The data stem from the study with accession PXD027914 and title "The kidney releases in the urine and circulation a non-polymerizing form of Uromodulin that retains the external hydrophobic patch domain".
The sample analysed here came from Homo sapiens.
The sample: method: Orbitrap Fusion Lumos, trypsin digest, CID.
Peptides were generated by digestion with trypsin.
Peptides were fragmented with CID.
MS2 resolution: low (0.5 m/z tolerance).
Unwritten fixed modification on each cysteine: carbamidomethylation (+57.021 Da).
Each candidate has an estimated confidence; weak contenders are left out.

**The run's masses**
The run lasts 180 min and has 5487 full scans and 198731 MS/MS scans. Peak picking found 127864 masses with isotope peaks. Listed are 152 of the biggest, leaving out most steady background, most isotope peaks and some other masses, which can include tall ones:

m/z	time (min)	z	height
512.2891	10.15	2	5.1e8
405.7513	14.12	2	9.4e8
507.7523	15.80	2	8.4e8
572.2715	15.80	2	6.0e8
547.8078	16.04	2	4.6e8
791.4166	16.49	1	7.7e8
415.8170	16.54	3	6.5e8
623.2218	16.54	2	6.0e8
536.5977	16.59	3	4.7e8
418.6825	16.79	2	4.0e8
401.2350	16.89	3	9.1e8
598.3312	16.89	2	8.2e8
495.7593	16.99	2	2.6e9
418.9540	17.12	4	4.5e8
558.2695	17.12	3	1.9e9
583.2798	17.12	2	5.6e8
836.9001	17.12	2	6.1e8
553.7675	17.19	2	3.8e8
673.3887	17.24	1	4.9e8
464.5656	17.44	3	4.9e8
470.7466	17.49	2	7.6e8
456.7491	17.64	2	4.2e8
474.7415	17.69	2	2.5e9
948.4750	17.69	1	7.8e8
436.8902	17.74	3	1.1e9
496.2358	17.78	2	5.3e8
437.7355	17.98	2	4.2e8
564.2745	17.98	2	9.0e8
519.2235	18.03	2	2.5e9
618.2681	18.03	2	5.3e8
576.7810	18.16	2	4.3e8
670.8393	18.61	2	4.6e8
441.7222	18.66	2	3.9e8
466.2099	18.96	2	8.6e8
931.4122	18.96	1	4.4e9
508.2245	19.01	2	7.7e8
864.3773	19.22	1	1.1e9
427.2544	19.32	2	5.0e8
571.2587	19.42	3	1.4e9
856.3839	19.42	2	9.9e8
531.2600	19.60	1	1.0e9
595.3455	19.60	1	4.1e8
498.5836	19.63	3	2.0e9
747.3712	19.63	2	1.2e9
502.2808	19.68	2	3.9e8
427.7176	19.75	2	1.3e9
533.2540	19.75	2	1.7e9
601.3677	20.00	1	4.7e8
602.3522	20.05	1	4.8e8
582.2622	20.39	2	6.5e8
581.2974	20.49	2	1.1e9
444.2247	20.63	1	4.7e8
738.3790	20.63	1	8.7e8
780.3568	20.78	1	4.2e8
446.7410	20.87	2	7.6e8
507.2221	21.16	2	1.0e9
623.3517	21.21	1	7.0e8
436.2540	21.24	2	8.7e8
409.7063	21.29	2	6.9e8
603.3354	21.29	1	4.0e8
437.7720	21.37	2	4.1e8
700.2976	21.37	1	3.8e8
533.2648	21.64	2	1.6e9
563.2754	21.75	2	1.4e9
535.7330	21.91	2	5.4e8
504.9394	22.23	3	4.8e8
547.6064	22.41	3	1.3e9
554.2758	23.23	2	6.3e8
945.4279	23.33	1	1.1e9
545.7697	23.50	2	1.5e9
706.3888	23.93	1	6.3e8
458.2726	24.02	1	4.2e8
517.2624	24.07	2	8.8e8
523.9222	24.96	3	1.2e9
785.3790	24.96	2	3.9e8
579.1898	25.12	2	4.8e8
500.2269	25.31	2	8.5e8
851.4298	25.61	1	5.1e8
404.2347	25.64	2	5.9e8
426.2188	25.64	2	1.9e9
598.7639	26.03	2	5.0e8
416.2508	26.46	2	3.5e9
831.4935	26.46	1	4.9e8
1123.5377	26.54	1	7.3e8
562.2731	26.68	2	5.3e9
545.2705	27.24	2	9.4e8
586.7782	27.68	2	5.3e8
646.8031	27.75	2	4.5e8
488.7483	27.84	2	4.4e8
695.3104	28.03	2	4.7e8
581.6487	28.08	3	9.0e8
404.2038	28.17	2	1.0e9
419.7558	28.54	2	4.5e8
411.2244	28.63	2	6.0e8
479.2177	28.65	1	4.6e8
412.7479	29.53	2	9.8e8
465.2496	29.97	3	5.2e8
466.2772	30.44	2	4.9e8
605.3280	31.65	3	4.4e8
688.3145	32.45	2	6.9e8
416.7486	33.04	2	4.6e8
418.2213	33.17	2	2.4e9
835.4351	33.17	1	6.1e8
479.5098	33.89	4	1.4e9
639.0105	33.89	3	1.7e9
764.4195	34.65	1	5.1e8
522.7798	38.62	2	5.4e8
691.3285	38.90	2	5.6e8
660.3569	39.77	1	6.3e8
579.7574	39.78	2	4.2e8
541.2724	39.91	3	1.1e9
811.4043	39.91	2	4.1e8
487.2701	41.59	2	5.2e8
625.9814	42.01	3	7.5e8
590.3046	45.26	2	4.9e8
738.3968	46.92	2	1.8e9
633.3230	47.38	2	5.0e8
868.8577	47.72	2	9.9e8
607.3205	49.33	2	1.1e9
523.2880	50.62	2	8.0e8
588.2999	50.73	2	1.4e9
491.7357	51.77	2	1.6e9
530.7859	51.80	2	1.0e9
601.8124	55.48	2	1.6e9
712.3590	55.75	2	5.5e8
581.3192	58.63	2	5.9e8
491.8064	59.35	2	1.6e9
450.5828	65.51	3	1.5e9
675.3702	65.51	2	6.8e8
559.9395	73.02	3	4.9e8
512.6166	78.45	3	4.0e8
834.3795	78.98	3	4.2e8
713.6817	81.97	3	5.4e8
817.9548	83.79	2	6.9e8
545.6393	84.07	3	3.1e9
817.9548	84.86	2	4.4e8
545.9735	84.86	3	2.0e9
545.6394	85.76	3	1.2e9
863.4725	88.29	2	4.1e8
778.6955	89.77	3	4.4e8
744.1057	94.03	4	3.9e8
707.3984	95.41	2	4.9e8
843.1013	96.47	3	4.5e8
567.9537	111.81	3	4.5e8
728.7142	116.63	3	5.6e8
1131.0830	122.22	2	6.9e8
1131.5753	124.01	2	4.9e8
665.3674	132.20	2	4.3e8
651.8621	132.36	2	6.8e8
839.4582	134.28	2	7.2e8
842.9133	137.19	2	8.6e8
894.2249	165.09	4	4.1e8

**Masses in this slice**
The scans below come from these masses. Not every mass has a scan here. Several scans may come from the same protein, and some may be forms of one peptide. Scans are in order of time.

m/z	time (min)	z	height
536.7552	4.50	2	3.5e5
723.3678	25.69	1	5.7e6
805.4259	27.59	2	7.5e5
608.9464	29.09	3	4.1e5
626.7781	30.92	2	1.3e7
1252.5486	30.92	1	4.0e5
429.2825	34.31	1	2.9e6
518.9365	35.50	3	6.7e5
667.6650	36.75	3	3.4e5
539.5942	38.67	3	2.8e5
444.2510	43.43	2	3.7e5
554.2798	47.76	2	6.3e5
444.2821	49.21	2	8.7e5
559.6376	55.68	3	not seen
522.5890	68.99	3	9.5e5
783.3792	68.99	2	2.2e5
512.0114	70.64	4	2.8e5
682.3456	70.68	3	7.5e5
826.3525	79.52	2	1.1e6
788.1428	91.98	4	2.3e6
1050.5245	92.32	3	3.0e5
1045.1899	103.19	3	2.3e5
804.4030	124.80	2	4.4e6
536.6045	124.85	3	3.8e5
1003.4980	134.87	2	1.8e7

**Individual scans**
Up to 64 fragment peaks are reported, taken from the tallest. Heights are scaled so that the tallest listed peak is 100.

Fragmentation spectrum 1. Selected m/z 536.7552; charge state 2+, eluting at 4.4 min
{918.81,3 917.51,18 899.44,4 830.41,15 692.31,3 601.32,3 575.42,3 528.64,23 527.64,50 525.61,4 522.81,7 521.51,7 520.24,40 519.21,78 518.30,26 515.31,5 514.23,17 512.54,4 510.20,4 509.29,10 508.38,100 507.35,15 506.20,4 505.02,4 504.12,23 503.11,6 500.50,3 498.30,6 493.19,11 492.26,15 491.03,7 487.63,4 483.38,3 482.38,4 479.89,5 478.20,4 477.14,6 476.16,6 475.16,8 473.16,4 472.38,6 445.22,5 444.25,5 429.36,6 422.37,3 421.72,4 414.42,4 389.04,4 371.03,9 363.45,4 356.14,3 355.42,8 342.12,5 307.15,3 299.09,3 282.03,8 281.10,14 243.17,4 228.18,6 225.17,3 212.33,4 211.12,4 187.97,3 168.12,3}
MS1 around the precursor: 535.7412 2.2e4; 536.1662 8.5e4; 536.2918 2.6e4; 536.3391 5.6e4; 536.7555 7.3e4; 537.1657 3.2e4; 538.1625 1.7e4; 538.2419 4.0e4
Best hit: SLDRETQSH
Estimated probability: 85%
Peak labels:
y2-H2O: 225.17
y2: 243.17
p-H2O 2+: 527.64
b7: 830.41
b8-H2O: 899.44
b8: 917.51

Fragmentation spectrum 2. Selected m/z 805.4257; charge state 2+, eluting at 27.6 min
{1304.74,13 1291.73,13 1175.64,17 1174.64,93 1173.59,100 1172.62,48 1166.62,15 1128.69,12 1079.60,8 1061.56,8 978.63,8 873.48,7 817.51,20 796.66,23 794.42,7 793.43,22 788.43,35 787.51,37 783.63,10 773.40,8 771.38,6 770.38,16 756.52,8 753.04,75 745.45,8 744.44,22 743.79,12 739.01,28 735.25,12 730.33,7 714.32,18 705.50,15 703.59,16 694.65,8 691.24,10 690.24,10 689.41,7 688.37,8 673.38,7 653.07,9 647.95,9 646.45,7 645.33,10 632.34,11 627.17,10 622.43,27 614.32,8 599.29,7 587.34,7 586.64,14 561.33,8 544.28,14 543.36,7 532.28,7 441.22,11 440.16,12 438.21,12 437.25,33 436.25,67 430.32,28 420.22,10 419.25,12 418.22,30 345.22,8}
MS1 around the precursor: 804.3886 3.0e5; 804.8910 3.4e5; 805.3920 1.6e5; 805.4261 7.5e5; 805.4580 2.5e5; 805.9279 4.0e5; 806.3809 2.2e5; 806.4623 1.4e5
Best hit: TVDKSTGKPTLYNVS
Estimated probability: 99%
Peak labels:
b6-H2O: 614.32
b6: 632.34
y12 2+: 647.95
b13 2+: 703.59
y13 2+: 705.50
b14 2+: 753.04
y7: 793.43
y7 13C: 794.42
p-H2O 2+: 796.66
b8: 817.51
y9: 978.63
y10-H2O: 1061.56
y10: 1079.60
b11: 1128.69
y11: 1166.62
b12: 1291.73

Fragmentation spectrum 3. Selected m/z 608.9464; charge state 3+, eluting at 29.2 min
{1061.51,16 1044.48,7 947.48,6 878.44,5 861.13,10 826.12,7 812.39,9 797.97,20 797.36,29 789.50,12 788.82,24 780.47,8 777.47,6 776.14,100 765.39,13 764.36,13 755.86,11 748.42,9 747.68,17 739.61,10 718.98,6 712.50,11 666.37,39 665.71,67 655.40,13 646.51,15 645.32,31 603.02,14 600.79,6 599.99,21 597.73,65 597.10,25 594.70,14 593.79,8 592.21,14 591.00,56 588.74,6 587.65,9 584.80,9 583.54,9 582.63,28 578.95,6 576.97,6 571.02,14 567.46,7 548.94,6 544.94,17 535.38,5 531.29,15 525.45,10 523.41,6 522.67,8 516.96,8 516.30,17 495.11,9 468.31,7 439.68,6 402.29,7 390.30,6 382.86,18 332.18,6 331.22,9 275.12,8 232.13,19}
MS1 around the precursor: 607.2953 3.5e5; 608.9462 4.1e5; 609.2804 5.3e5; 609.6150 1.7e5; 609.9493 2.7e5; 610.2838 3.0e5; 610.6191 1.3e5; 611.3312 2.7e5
Best hit: RCANYVNGNMENAVGR
Estimated probability: 99%
Peak labels:
y2: 232.13
y3: 331.22
b6 2+: 382.86
y4: 402.29
b7 2+: 439.68
b8 2+: 468.31
y5: 516.30
b9 2+: 525.45
y10 2+: 531.29
b10 2+: 591.00
p-H2O 3+: 603.02
y6: 645.32
y6 13C: 646.51
b11 2+: 655.40
b12 2+: 712.50
b13 2+: 747.68
b6: 764.36
b14 2+: 797.36
b7: 878.44
y9: 947.48
y10-NH3: 1044.48
y10: 1061.51

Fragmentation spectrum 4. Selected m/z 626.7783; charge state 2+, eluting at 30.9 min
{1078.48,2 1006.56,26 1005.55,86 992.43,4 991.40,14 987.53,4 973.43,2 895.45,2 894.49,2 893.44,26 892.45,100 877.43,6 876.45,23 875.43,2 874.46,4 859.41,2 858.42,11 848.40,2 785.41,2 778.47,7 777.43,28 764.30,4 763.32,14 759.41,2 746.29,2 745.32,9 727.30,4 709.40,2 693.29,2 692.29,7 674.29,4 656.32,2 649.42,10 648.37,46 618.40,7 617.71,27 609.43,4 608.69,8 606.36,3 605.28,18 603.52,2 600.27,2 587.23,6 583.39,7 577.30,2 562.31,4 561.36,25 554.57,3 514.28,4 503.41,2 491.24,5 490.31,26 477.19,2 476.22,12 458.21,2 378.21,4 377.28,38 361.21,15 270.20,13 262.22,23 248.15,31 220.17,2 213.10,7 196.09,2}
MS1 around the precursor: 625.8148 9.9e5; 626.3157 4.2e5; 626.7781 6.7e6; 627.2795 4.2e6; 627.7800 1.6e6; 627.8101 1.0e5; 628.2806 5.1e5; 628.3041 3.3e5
Best hit: SCIN[Deamidated]ESAIDSR
Estimated probability: 99%
Peak labels:
a2: 220.17
b2: 248.15
y2: 262.22
b3: 361.21
y3: 377.28
y3 13C: 378.21
b4-H2O: 458.21
b4: 476.22
b4 13C: 477.19
y4: 490.31
y4 13C: 491.24
y5: 561.36
y5 13C: 562.31
a5: 577.30
y10 2+: 583.39
b5-H2O: 587.23
b5: 605.28
b5 13C: 606.36
p-H2O 2+: 617.71
y6: 648.37
y6 13C: 649.42
b6-H2O: 674.29
b6: 692.29
b6 13C: 693.29
b7-H2O: 745.32
y7-H2O: 759.41
b7: 763.32
b7 13C: 764.30
y7: 777.43
y7 13C: 778.47
b8-H2O: 858.42
y8-H2O: 874.46
b8: 876.45
b8 13C: 877.43
y8: 892.45
y8 13C: 893.44
b9-H2O: 973.43
y9-H2O: 987.53
b9: 991.40
b9 13C: 992.43
y9: 1005.55
y9 13C: 1006.56
b10: 1078.48

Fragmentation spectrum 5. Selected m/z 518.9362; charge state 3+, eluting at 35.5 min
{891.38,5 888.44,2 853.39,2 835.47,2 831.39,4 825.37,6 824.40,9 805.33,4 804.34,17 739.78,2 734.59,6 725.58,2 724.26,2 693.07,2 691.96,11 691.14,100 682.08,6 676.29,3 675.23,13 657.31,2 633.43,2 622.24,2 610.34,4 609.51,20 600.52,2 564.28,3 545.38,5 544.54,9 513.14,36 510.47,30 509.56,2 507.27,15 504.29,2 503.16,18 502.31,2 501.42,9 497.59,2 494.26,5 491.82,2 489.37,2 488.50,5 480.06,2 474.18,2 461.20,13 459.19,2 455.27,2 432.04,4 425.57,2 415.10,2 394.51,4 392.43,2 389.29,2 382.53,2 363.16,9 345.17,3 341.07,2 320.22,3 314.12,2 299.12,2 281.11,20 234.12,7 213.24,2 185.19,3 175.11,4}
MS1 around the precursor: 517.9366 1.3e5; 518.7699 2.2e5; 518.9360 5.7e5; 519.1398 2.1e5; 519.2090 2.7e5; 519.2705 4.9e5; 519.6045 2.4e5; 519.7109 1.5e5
Best hit: SSYELIVVAHDHGK
Estimated probability: 99%
Peak labels:
b2: 175.11
y12 3+: 461.20
y9 2+: 488.50
p-H2O 3+: 513.14
y10 2+: 544.54
y11 2+: 609.51
b6-H2O: 675.23
y12 2+: 691.14
y13 2+: 734.59
b8: 891.38

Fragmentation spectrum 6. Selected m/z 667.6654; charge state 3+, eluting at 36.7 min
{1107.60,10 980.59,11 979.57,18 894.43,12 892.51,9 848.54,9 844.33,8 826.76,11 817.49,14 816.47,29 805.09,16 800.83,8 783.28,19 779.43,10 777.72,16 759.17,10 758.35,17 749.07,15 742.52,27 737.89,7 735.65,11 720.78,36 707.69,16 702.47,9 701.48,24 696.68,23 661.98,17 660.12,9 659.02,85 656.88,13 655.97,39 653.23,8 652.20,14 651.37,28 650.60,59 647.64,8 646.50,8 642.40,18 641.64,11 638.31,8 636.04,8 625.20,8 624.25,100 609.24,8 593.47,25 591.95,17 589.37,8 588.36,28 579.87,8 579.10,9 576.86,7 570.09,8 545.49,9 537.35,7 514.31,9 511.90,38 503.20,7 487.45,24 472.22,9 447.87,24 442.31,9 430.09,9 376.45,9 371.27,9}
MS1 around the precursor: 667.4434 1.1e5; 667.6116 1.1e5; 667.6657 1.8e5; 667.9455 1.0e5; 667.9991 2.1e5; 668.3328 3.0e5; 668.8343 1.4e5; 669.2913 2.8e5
Best hit: LDREQHDQYN[Deamidated]LTIQAR
Estimated probability: 98%
Peak labels:
b7 2+: 447.87
y4: 487.45
b8 2+: 511.90
b4: 514.31
y5: 588.36
y5 13C: 589.37
b9 2+: 593.47
b5-H2O or y15-H2O 3+: 624.25
b5: 642.40
b10 2+: 650.60
p-H2O 3+: 661.98
y6: 701.48
y6 13C: 702.47
b11 2+: 707.69
b12-H2O 2+: 749.07
b6: 779.43
y7: 816.47
y7 13C: 817.49
b7: 894.43
y8: 979.57
y8 13C: 980.59
y9: 1107.60

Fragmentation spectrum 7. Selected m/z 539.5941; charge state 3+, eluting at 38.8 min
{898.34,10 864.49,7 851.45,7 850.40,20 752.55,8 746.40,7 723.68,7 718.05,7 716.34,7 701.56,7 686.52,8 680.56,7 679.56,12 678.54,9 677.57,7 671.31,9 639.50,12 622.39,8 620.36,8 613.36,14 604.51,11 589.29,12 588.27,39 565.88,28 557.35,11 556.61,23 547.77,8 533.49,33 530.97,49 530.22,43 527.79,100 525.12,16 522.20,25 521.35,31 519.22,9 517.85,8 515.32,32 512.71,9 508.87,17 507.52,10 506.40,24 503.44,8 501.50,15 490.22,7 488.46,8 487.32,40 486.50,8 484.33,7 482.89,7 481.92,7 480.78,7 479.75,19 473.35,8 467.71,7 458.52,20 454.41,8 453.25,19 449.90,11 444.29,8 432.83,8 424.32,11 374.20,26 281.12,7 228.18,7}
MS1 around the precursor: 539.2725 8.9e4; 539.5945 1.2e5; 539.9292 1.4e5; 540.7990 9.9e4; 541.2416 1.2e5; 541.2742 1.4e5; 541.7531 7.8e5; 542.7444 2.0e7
Relative to scan 6, the neutral mass is about 384.21 Da lighter. The peaks in common include that scan's y4, y5 and y6. Shifted by that mass, divided by the ion's charge: that scan's b10 2+ to 458.52 (b7 2+ here), b11 2+ to 515.32 (b8 2+ here).
Best hit: EQHDQYN[Deamidated]LTIQAR
Estimated probability: 65%
Other candidates: EQHDQ[Deamidated]YNLTIQAR, 15%; EQ[Deamidated]HDQYNLTIQAR, 10%
The doubt is over which residue is modified.
Peak labels, assuming the first:
y2-H2O: 228.18
y3: 374.20
b7-H2O 2+: 449.90
b7 2+: 458.52
y4: 487.32
y4 13C: 488.46
y8 2+: 490.22
b8-H2O 2+: 506.40
b8 2+: 515.32
p-H2O 3+: 533.49
b9 2+: 565.88
y5: 588.27
y5 13C: 589.29
b10-H2O 2+: 613.36
b10 2+: 622.39
b11 2+: 686.52
y6: 701.56
b7-H2O: 898.34

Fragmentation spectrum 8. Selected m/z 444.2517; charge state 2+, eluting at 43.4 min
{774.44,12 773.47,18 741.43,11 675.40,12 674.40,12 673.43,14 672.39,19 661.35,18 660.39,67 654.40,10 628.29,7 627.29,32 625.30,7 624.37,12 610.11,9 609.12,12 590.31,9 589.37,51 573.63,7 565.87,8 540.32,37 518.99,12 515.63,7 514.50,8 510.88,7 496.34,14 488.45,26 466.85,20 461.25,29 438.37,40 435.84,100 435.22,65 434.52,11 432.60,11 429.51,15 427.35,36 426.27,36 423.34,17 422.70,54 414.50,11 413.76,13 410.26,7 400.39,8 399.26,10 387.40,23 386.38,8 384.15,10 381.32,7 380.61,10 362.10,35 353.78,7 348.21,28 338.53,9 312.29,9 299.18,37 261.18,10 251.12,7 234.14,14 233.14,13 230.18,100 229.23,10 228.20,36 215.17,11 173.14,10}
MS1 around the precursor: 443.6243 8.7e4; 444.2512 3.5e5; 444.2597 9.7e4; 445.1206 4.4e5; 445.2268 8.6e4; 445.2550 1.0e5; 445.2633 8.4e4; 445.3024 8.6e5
Best hit: [Carbamyl]-AIAQLNSK
Estimated probability: 90%
Peak labels:
b2: 228.20
y2: 234.14
b3: 299.18
y3: 348.21
y7 2+: 387.40
a4: 399.26
b4-NH3: 410.26
p-H2O 2+: 435.22
y4: 461.25
b5: 540.32
y5: 589.37
y5 13C: 590.31
b6: 654.40
y6: 660.39
y6 13C: 661.35
b7: 741.43
y7: 773.47
y7 13C: 774.44

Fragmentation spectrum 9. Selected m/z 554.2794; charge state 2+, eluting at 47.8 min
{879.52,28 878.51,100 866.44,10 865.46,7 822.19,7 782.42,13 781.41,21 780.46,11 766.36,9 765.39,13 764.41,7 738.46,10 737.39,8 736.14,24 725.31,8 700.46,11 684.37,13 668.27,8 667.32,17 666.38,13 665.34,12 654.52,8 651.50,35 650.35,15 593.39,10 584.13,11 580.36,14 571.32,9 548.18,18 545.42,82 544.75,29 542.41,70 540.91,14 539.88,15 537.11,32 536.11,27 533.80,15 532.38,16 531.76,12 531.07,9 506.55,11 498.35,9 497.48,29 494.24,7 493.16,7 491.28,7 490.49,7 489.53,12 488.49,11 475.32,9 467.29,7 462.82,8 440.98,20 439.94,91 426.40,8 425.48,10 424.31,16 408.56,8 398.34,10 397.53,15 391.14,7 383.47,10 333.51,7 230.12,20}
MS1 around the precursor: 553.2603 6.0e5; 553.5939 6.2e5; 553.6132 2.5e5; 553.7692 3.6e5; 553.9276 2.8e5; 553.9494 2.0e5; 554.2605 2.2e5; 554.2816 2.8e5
Best hit: NDPMLLYNK
Estimated probability: 99%
Peak labels:
b2: 230.12
y6 2+: 391.14
y3: 424.31
y7 2+: 439.94
y8 2+: 497.48
y4: 537.11
p-H2O 2+: 545.42
b5: 571.32
y5: 650.35
b6-H2O: 666.38
b6-NH3: 667.32
b6-NH3 13C: 668.27
b6: 684.37
y6-NH3: 764.41
y6: 781.41
y6 13C: 782.42
y7: 878.51
y7 13C: 879.52

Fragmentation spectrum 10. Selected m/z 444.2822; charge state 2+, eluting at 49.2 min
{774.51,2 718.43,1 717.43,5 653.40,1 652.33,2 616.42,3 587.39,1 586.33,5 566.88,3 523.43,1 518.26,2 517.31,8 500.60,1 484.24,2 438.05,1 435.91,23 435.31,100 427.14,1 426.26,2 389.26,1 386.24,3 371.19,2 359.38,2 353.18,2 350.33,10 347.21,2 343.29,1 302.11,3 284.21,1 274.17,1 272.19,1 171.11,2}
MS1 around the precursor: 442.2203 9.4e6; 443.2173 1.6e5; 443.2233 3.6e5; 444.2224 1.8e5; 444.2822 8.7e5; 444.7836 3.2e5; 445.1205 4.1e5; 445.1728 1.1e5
Best hit: LGTVGLSIK
Estimated probability: 99%
Peak labels:
y7-H2O 2+: 350.33
b4-H2O: 353.18
y7 2+: 359.38
p-H2O 2+: 435.31
y5: 517.31
y5 13C: 518.26
y6: 616.42
y7: 717.43
y7 13C: 718.43

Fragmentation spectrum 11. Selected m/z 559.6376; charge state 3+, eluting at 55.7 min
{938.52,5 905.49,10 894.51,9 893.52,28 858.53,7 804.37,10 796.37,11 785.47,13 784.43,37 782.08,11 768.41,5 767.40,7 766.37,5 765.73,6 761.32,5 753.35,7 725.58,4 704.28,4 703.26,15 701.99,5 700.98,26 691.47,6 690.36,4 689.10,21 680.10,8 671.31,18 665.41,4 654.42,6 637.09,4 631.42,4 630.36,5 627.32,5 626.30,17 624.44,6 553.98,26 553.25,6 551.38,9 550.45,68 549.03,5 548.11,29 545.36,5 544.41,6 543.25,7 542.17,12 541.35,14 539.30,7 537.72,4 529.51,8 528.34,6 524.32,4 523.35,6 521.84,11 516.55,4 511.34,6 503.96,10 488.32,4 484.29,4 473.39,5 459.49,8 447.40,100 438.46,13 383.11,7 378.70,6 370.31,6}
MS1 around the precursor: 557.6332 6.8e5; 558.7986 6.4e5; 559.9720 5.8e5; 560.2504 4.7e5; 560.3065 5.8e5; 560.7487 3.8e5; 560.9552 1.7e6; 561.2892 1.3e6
Best hit: NGEEKLLPGLDLNHK
Estimated probability: 99%
Peak labels:
y8 2+: 447.40
y9 2+: 503.96
y4: 511.34
y14 3+: 521.84
p-H2O 3+: 553.98
y11 2+: 624.44
y5: 626.30
y5 13C: 627.32
b6: 671.31
y12 2+: 689.10
y13 2+: 753.35
y14 2+: 782.08
b7: 784.43
b7 13C: 785.47
y7: 796.37
y8: 893.52
y8 13C: 894.51
b9: 938.52

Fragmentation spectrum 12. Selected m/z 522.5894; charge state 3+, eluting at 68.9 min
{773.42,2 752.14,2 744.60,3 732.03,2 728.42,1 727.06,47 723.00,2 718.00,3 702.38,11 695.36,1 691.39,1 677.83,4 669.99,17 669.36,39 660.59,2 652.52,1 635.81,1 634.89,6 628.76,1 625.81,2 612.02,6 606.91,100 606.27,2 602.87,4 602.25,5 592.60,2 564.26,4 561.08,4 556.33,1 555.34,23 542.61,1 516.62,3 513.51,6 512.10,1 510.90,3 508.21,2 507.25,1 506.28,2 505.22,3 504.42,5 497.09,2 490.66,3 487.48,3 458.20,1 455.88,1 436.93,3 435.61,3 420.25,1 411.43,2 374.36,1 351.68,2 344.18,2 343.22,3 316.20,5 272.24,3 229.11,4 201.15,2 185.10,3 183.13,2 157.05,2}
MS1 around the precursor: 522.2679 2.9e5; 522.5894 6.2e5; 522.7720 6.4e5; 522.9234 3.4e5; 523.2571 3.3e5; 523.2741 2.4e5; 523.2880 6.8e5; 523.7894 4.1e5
Best hit: LDDLTWMDAETKK
Estimated probability: 99%
Peak labels:
a2: 201.15
b2: 229.11
a3: 316.20
y9 2+: 555.34
y10 2+: 612.02
y11 2+: 669.36
y12 2+: 727.06

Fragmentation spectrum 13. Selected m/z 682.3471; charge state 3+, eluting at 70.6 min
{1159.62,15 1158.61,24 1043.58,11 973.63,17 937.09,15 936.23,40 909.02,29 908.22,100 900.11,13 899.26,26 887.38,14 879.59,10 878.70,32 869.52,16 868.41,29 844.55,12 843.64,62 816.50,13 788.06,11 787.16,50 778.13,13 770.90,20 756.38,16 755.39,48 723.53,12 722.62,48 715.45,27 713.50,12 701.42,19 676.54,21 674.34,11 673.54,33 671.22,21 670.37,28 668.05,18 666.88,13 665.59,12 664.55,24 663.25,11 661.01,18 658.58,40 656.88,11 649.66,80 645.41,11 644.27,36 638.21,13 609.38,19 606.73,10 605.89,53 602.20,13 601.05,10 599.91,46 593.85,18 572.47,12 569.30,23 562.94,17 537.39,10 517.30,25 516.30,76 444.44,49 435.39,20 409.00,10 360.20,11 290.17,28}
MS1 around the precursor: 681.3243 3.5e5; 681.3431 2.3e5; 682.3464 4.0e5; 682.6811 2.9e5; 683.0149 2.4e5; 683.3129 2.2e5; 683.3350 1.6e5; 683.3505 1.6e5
Best hit: VMELEKEIAN[Deamidated]ATAKPEDR
Estimated probability: 99%
Peak labels:
y2: 290.17
b3: 360.20
y8 2+: 444.44
y4: 516.30
y4 13C: 517.30
y10 2+: 537.39
y11 2+: 593.85
y16 3+: 605.89
y5: 644.27
y5 13C: 645.41
y17 3+: 649.66
b12-H2O 2+: 656.88
y12 2+: 658.58
p-H2O 3+: 676.54
b13 2+: 701.42
y6: 715.45
y13 2+: 722.62
y14 2+: 787.16
y7: 816.50
y15 2+: 843.64
b16 2+: 878.70
y8: 887.38
y16 2+: 908.22
b17 2+: 936.23
y17 2+: 973.63
b9: 1043.58
b10: 1158.61
b10 13C: 1159.62

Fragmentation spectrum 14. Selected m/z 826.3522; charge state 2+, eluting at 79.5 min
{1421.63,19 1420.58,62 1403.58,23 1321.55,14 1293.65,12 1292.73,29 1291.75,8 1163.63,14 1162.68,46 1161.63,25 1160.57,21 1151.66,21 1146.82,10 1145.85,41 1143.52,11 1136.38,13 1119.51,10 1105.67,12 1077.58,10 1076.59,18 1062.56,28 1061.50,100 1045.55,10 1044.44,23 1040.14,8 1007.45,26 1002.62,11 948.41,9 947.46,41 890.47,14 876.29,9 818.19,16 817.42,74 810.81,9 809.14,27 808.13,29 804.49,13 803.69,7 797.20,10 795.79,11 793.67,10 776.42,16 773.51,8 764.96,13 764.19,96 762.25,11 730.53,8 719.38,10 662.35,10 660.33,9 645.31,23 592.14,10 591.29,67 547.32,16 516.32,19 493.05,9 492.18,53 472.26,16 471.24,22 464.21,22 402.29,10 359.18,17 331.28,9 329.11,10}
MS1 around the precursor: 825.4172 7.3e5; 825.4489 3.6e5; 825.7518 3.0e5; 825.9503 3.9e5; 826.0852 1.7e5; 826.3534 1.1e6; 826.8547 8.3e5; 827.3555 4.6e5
Against scan 3, the neutral mass is about 173.13 Da lighter. Recurring here: scan 3's y3, y4, y5, y6, y9 and y10. Shifted by that mass: that scan's b6 to 591.29 (b5 here).
Best hit: CAN[Ammonia-loss]YVNGNMENAVGR
Estimated probability: 50%
Peak labels:
b3: 329.11
y3: 331.28
y4: 402.29
a4: 464.21
b4: 492.18
b4 13C: 493.05
y5: 516.32
b5: 591.29
b5 13C: 592.14
y6: 645.31
y12 2+: 662.35
b7: 762.25
y7: 776.42
p-H2O 2+: 817.42
b8: 876.29
y8: 890.47
y9: 947.46
y9 13C: 948.41
b9: 1007.45
y10-NH3: 1044.44
y10-NH3 13C: 1045.55
y10: 1061.50
y10 13C: 1062.56
b10: 1136.38
y11-NH3: 1143.52
y11: 1160.57
b12: 1321.55
b13-NH3 or y13-NH3: 1403.58
y13 or b13: 1420.58

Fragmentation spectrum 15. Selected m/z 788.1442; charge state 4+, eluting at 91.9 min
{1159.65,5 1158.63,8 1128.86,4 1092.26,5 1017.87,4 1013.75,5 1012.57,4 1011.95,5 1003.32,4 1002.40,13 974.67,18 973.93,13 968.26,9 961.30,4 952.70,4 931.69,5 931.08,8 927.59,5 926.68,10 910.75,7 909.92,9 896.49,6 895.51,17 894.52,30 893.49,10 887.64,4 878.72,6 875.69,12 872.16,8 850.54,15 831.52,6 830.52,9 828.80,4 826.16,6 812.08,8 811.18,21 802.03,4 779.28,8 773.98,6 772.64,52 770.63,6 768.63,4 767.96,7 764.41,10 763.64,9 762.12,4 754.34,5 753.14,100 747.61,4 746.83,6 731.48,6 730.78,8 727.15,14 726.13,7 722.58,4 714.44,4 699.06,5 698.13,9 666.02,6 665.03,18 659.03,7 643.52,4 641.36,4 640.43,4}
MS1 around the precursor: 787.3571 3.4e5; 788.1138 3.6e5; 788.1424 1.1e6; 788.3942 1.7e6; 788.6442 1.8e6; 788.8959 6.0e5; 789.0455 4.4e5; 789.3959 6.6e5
Best hit: VMELEKEIANATAKPEDRN[Deamidated]DPM[Oxidation]LLYNK
Estimated probability: 30%
Other candidates: VMELEKEIAN[Deamidated]ATAKPEDRNDPM[Oxidation]LLYNK, 25%; VMELEKEIANATAKPEDRNDPM[Oxidation]LLYN[Deamidated]K, 20%
The doubt is over which residue is modified.
Peak labels, assuming the first:
b20 3+: 753.14
y14 2+: 875.69
y23 3+: 893.49
y7: 894.52
y7 13C: 895.51
b17-H2O 2+: 926.68
y24 3+: 931.08
y25 3+: 973.93

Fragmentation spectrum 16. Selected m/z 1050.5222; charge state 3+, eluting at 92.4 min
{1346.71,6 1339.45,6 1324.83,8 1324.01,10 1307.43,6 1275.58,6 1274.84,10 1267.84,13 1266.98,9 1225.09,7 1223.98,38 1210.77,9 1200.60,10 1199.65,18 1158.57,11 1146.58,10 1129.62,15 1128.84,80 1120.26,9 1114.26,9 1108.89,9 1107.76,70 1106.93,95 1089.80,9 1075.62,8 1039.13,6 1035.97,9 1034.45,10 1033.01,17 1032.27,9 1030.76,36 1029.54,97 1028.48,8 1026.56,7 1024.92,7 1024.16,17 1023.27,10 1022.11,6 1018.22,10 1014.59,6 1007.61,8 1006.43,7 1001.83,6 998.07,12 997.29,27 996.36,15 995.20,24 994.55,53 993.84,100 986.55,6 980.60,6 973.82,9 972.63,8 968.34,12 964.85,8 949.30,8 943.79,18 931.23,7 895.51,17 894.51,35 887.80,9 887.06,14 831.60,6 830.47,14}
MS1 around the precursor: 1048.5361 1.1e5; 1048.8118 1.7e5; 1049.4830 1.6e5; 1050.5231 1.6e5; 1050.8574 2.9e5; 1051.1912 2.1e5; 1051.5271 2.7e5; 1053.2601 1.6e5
Best hit: VMELEKEIAN[Deamidated]ATAKPEDRNDPM[Oxidation]LLYNK
Estimated probability: 30%
Peak labels:
y7: 894.51
y7 13C: 895.51
b8: 972.63
b9-NH3: 1026.56
y19 2+: 1089.80
b20 2+: 1128.84
b10: 1158.57
y21 2+: 1210.77
y22 2+: 1274.84
b23 2+: 1307.43
y23 2+: 1339.45

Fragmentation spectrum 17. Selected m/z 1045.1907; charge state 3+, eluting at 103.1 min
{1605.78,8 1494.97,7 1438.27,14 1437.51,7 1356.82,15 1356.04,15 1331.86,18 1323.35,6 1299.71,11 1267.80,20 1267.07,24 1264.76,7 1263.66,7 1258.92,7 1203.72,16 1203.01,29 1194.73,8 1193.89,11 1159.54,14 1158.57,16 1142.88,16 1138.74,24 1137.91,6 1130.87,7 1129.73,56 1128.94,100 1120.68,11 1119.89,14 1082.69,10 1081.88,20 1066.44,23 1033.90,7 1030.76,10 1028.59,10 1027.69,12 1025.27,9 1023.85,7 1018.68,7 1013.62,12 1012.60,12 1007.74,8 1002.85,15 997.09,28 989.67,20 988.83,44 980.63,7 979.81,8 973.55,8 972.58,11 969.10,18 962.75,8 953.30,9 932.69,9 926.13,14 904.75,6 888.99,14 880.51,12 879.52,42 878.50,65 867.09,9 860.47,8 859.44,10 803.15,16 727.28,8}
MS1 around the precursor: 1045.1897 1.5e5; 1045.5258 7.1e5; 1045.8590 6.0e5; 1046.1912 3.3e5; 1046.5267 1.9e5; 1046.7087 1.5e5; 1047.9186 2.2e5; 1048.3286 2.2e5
Against scan 13, this peptide measures about 1088.53 Da heavier. The peaks in common include that scan's b10. Moved by the same mass, divided by the ion's charge: that scan's y8 2+ to 988.83 (y17 2+ here), y10 2+ to 1081.88 (y19 2+ here), y12 2+ to 1203.01 (y21 2+ here), y13 2+ to 1267.07 (y22 2+ here).
Best hit: VMELEKEIAN[Deamidated]ATAKPEDRNDPMLLYNK
Estimated probability: 55%
Other candidates: VMELEKEIANATAKPEDRN[Deamidated]DPMLLYNK, 35%
The doubt is over which residue is modified.
Peak labels, assuming the first:
y13 2+: 803.15
b7: 859.44
y14 2+: 867.09
y7: 878.50
y7 13C: 879.52
y16 2+: 953.30
b8: 972.58
b8 13C: 973.55
y17 2+: 988.83
y19 2+: 1081.88
b20 2+: 1128.94
b10: 1158.57
b10 13C: 1159.54
y21 2+: 1203.01
y10: 1263.66
y22 2+: 1267.07
b24 2+: 1356.04
b25 2+: 1437.51

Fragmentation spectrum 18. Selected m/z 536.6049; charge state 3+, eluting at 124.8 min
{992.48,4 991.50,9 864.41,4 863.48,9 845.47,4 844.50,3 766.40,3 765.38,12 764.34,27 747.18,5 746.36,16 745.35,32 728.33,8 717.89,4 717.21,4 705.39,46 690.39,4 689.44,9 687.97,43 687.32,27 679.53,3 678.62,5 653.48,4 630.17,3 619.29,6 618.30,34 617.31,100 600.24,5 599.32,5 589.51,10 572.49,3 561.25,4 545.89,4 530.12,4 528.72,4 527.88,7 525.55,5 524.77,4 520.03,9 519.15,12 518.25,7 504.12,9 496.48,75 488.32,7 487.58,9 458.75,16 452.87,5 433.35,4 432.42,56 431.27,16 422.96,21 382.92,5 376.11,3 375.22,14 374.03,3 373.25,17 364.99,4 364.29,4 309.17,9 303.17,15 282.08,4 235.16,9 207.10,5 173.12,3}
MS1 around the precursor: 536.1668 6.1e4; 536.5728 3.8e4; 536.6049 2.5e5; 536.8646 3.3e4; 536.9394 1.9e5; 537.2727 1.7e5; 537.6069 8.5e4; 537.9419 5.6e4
Best hit: FSPADVFVQWQQR
Estimated probability: 99%
Peak labels:
a2: 207.10
b2: 235.16
y2: 303.17
b6 2+ or y4 2+: 309.17
y5 2+: 373.25
a4: 375.22
y6 2+: 422.96
y3: 431.27
b8 2+: 432.42
y7 2+ or b9 2+: 496.48
b5: 518.25
y8 2+: 545.89
b10 2+: 589.51
y4 or b6: 617.31
b11 2+: 653.48
y11 2+: 687.32
y5-NH3: 728.33
y5: 745.35
b7: 764.34
b7 13C: 765.38
y6: 844.50
b8: 863.48
b8 13C: 864.41
y7 or b9: 991.50

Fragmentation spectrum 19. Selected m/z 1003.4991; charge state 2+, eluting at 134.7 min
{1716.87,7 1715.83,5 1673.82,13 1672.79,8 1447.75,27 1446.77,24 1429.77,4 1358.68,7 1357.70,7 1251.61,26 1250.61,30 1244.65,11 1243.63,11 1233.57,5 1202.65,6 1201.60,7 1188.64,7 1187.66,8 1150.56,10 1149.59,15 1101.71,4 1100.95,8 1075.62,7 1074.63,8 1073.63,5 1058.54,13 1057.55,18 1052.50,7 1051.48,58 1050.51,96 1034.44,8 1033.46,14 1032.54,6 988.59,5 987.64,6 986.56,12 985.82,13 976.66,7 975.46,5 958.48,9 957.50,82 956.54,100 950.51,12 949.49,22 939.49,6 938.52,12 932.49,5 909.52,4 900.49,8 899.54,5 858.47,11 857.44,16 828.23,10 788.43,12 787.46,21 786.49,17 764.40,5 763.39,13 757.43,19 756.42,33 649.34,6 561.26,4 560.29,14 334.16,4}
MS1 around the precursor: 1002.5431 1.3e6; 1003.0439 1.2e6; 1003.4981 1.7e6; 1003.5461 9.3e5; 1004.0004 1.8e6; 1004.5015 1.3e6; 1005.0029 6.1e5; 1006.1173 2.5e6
Best hit: GYLPEPVTVTWNSGTLTNG
Estimated probability: 99%
Peak labels:
b3: 334.16
b5: 560.29
b5 13C: 561.26
y7: 649.34
b7: 756.42
b7 13C: 757.43
y8: 763.39
y8 13C: 764.40
b8: 857.44
b8 13C: 858.47
y9-NH3: 932.49
b9-H2O: 938.52
b9-H2O 13C: 939.49
y9: 949.49
y9 13C: 950.51
b9: 956.54
y10-H2O: 1032.54
y10-NH3: 1033.46
y10-NH3 13C: 1034.44
y10: 1050.51
y10 13C: 1051.48
b10: 1057.55
b10 13C: 1058.54
y11: 1149.59
y11 13C: 1150.56
y12-NH3: 1233.57
b11: 1243.63
y12: 1250.61
y12 13C: 1251.61
b12: 1357.70
y14-NH3: 1429.77
y14: 1446.77
y14 13C: 1447.75
y16: 1672.79
b16: 1715.83

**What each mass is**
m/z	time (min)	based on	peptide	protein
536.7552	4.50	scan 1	SLDRETQSH	PCDH19
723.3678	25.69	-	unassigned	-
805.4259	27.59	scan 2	TVDKSTGKPTLYNVS	Immunoglobulin mu heavy chain (P0DOX6)
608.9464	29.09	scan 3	RCANYVNGNMENAVGR	MME
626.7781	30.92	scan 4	SCIN[Deamidated]ESAIDSR	MME
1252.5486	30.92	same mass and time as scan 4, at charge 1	SCIN[Deamidated]ESAIDSR	MME
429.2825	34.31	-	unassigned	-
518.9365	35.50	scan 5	SSYELIVVAHDHGK	PCDH19
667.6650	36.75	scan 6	LDREQHDQYN[Deamidated]LTIQAR	PCDH19
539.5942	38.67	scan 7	EQHDQYN[Deamidated]LTIQAR (site uncertain)	PCDH19
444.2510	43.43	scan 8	[Carbamyl]-AIAQLNSK	MME
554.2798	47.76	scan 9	NDPMLLYNK	MME
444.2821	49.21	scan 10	LGTVGLSIK	PCDH19
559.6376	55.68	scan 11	NGEEKLLPGLDLNHK	MME
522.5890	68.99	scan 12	LDDLTWMDAETKK	MME
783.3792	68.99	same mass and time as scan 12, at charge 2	LDDLTWMDAETKK	MME
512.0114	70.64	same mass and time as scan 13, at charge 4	VMELEKEIAN[Deamidated]ATAKPEDR	MME
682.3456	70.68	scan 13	VMELEKEIAN[Deamidated]ATAKPEDR	MME
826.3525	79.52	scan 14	CAN[Ammonia-loss]YVNGNMENAVGR (uncertain)	MME, if the peptide is right
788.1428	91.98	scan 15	VMELEKEIANATAKPEDRN[Deamidated]DPM[Oxidation]LLYNK (only a guess)	MME, if the peptide is right
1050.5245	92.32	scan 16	VMELEKEIAN[Deamidated]ATAKPEDRNDPM[Oxidation]LLYNK (only a guess)	MME, if the peptide is right
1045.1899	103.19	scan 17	VMELEKEIAN[Deamidated]ATAKPEDRNDPMLLYNK (site uncertain)	MME
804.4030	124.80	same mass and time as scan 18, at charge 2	FSPADVFVQWQQR	-
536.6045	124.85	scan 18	FSPADVFVQWQQR	-
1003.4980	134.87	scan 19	GYLPEPVTVTWNSGTLTNG	-

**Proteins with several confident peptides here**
- Scans 1, 5, 6, 7 and 10: 5 peptides of Protocadherin-19 (PCDH19, Q8TAB3). These scans cover residues 195-203, 219-227, 411-426 and 636-649 of its 1148 residues.
- Scans 3, 4, 8, 9, 11, 12, 13 and 17: 8 peptides of Neprilysin (MME, P08473). These scans cover residues 142-152, 187-194, 276-302, 410-425, 455-467 and 669-683 of its 750 residues. Scans 14, 15 and 16 may belong here too.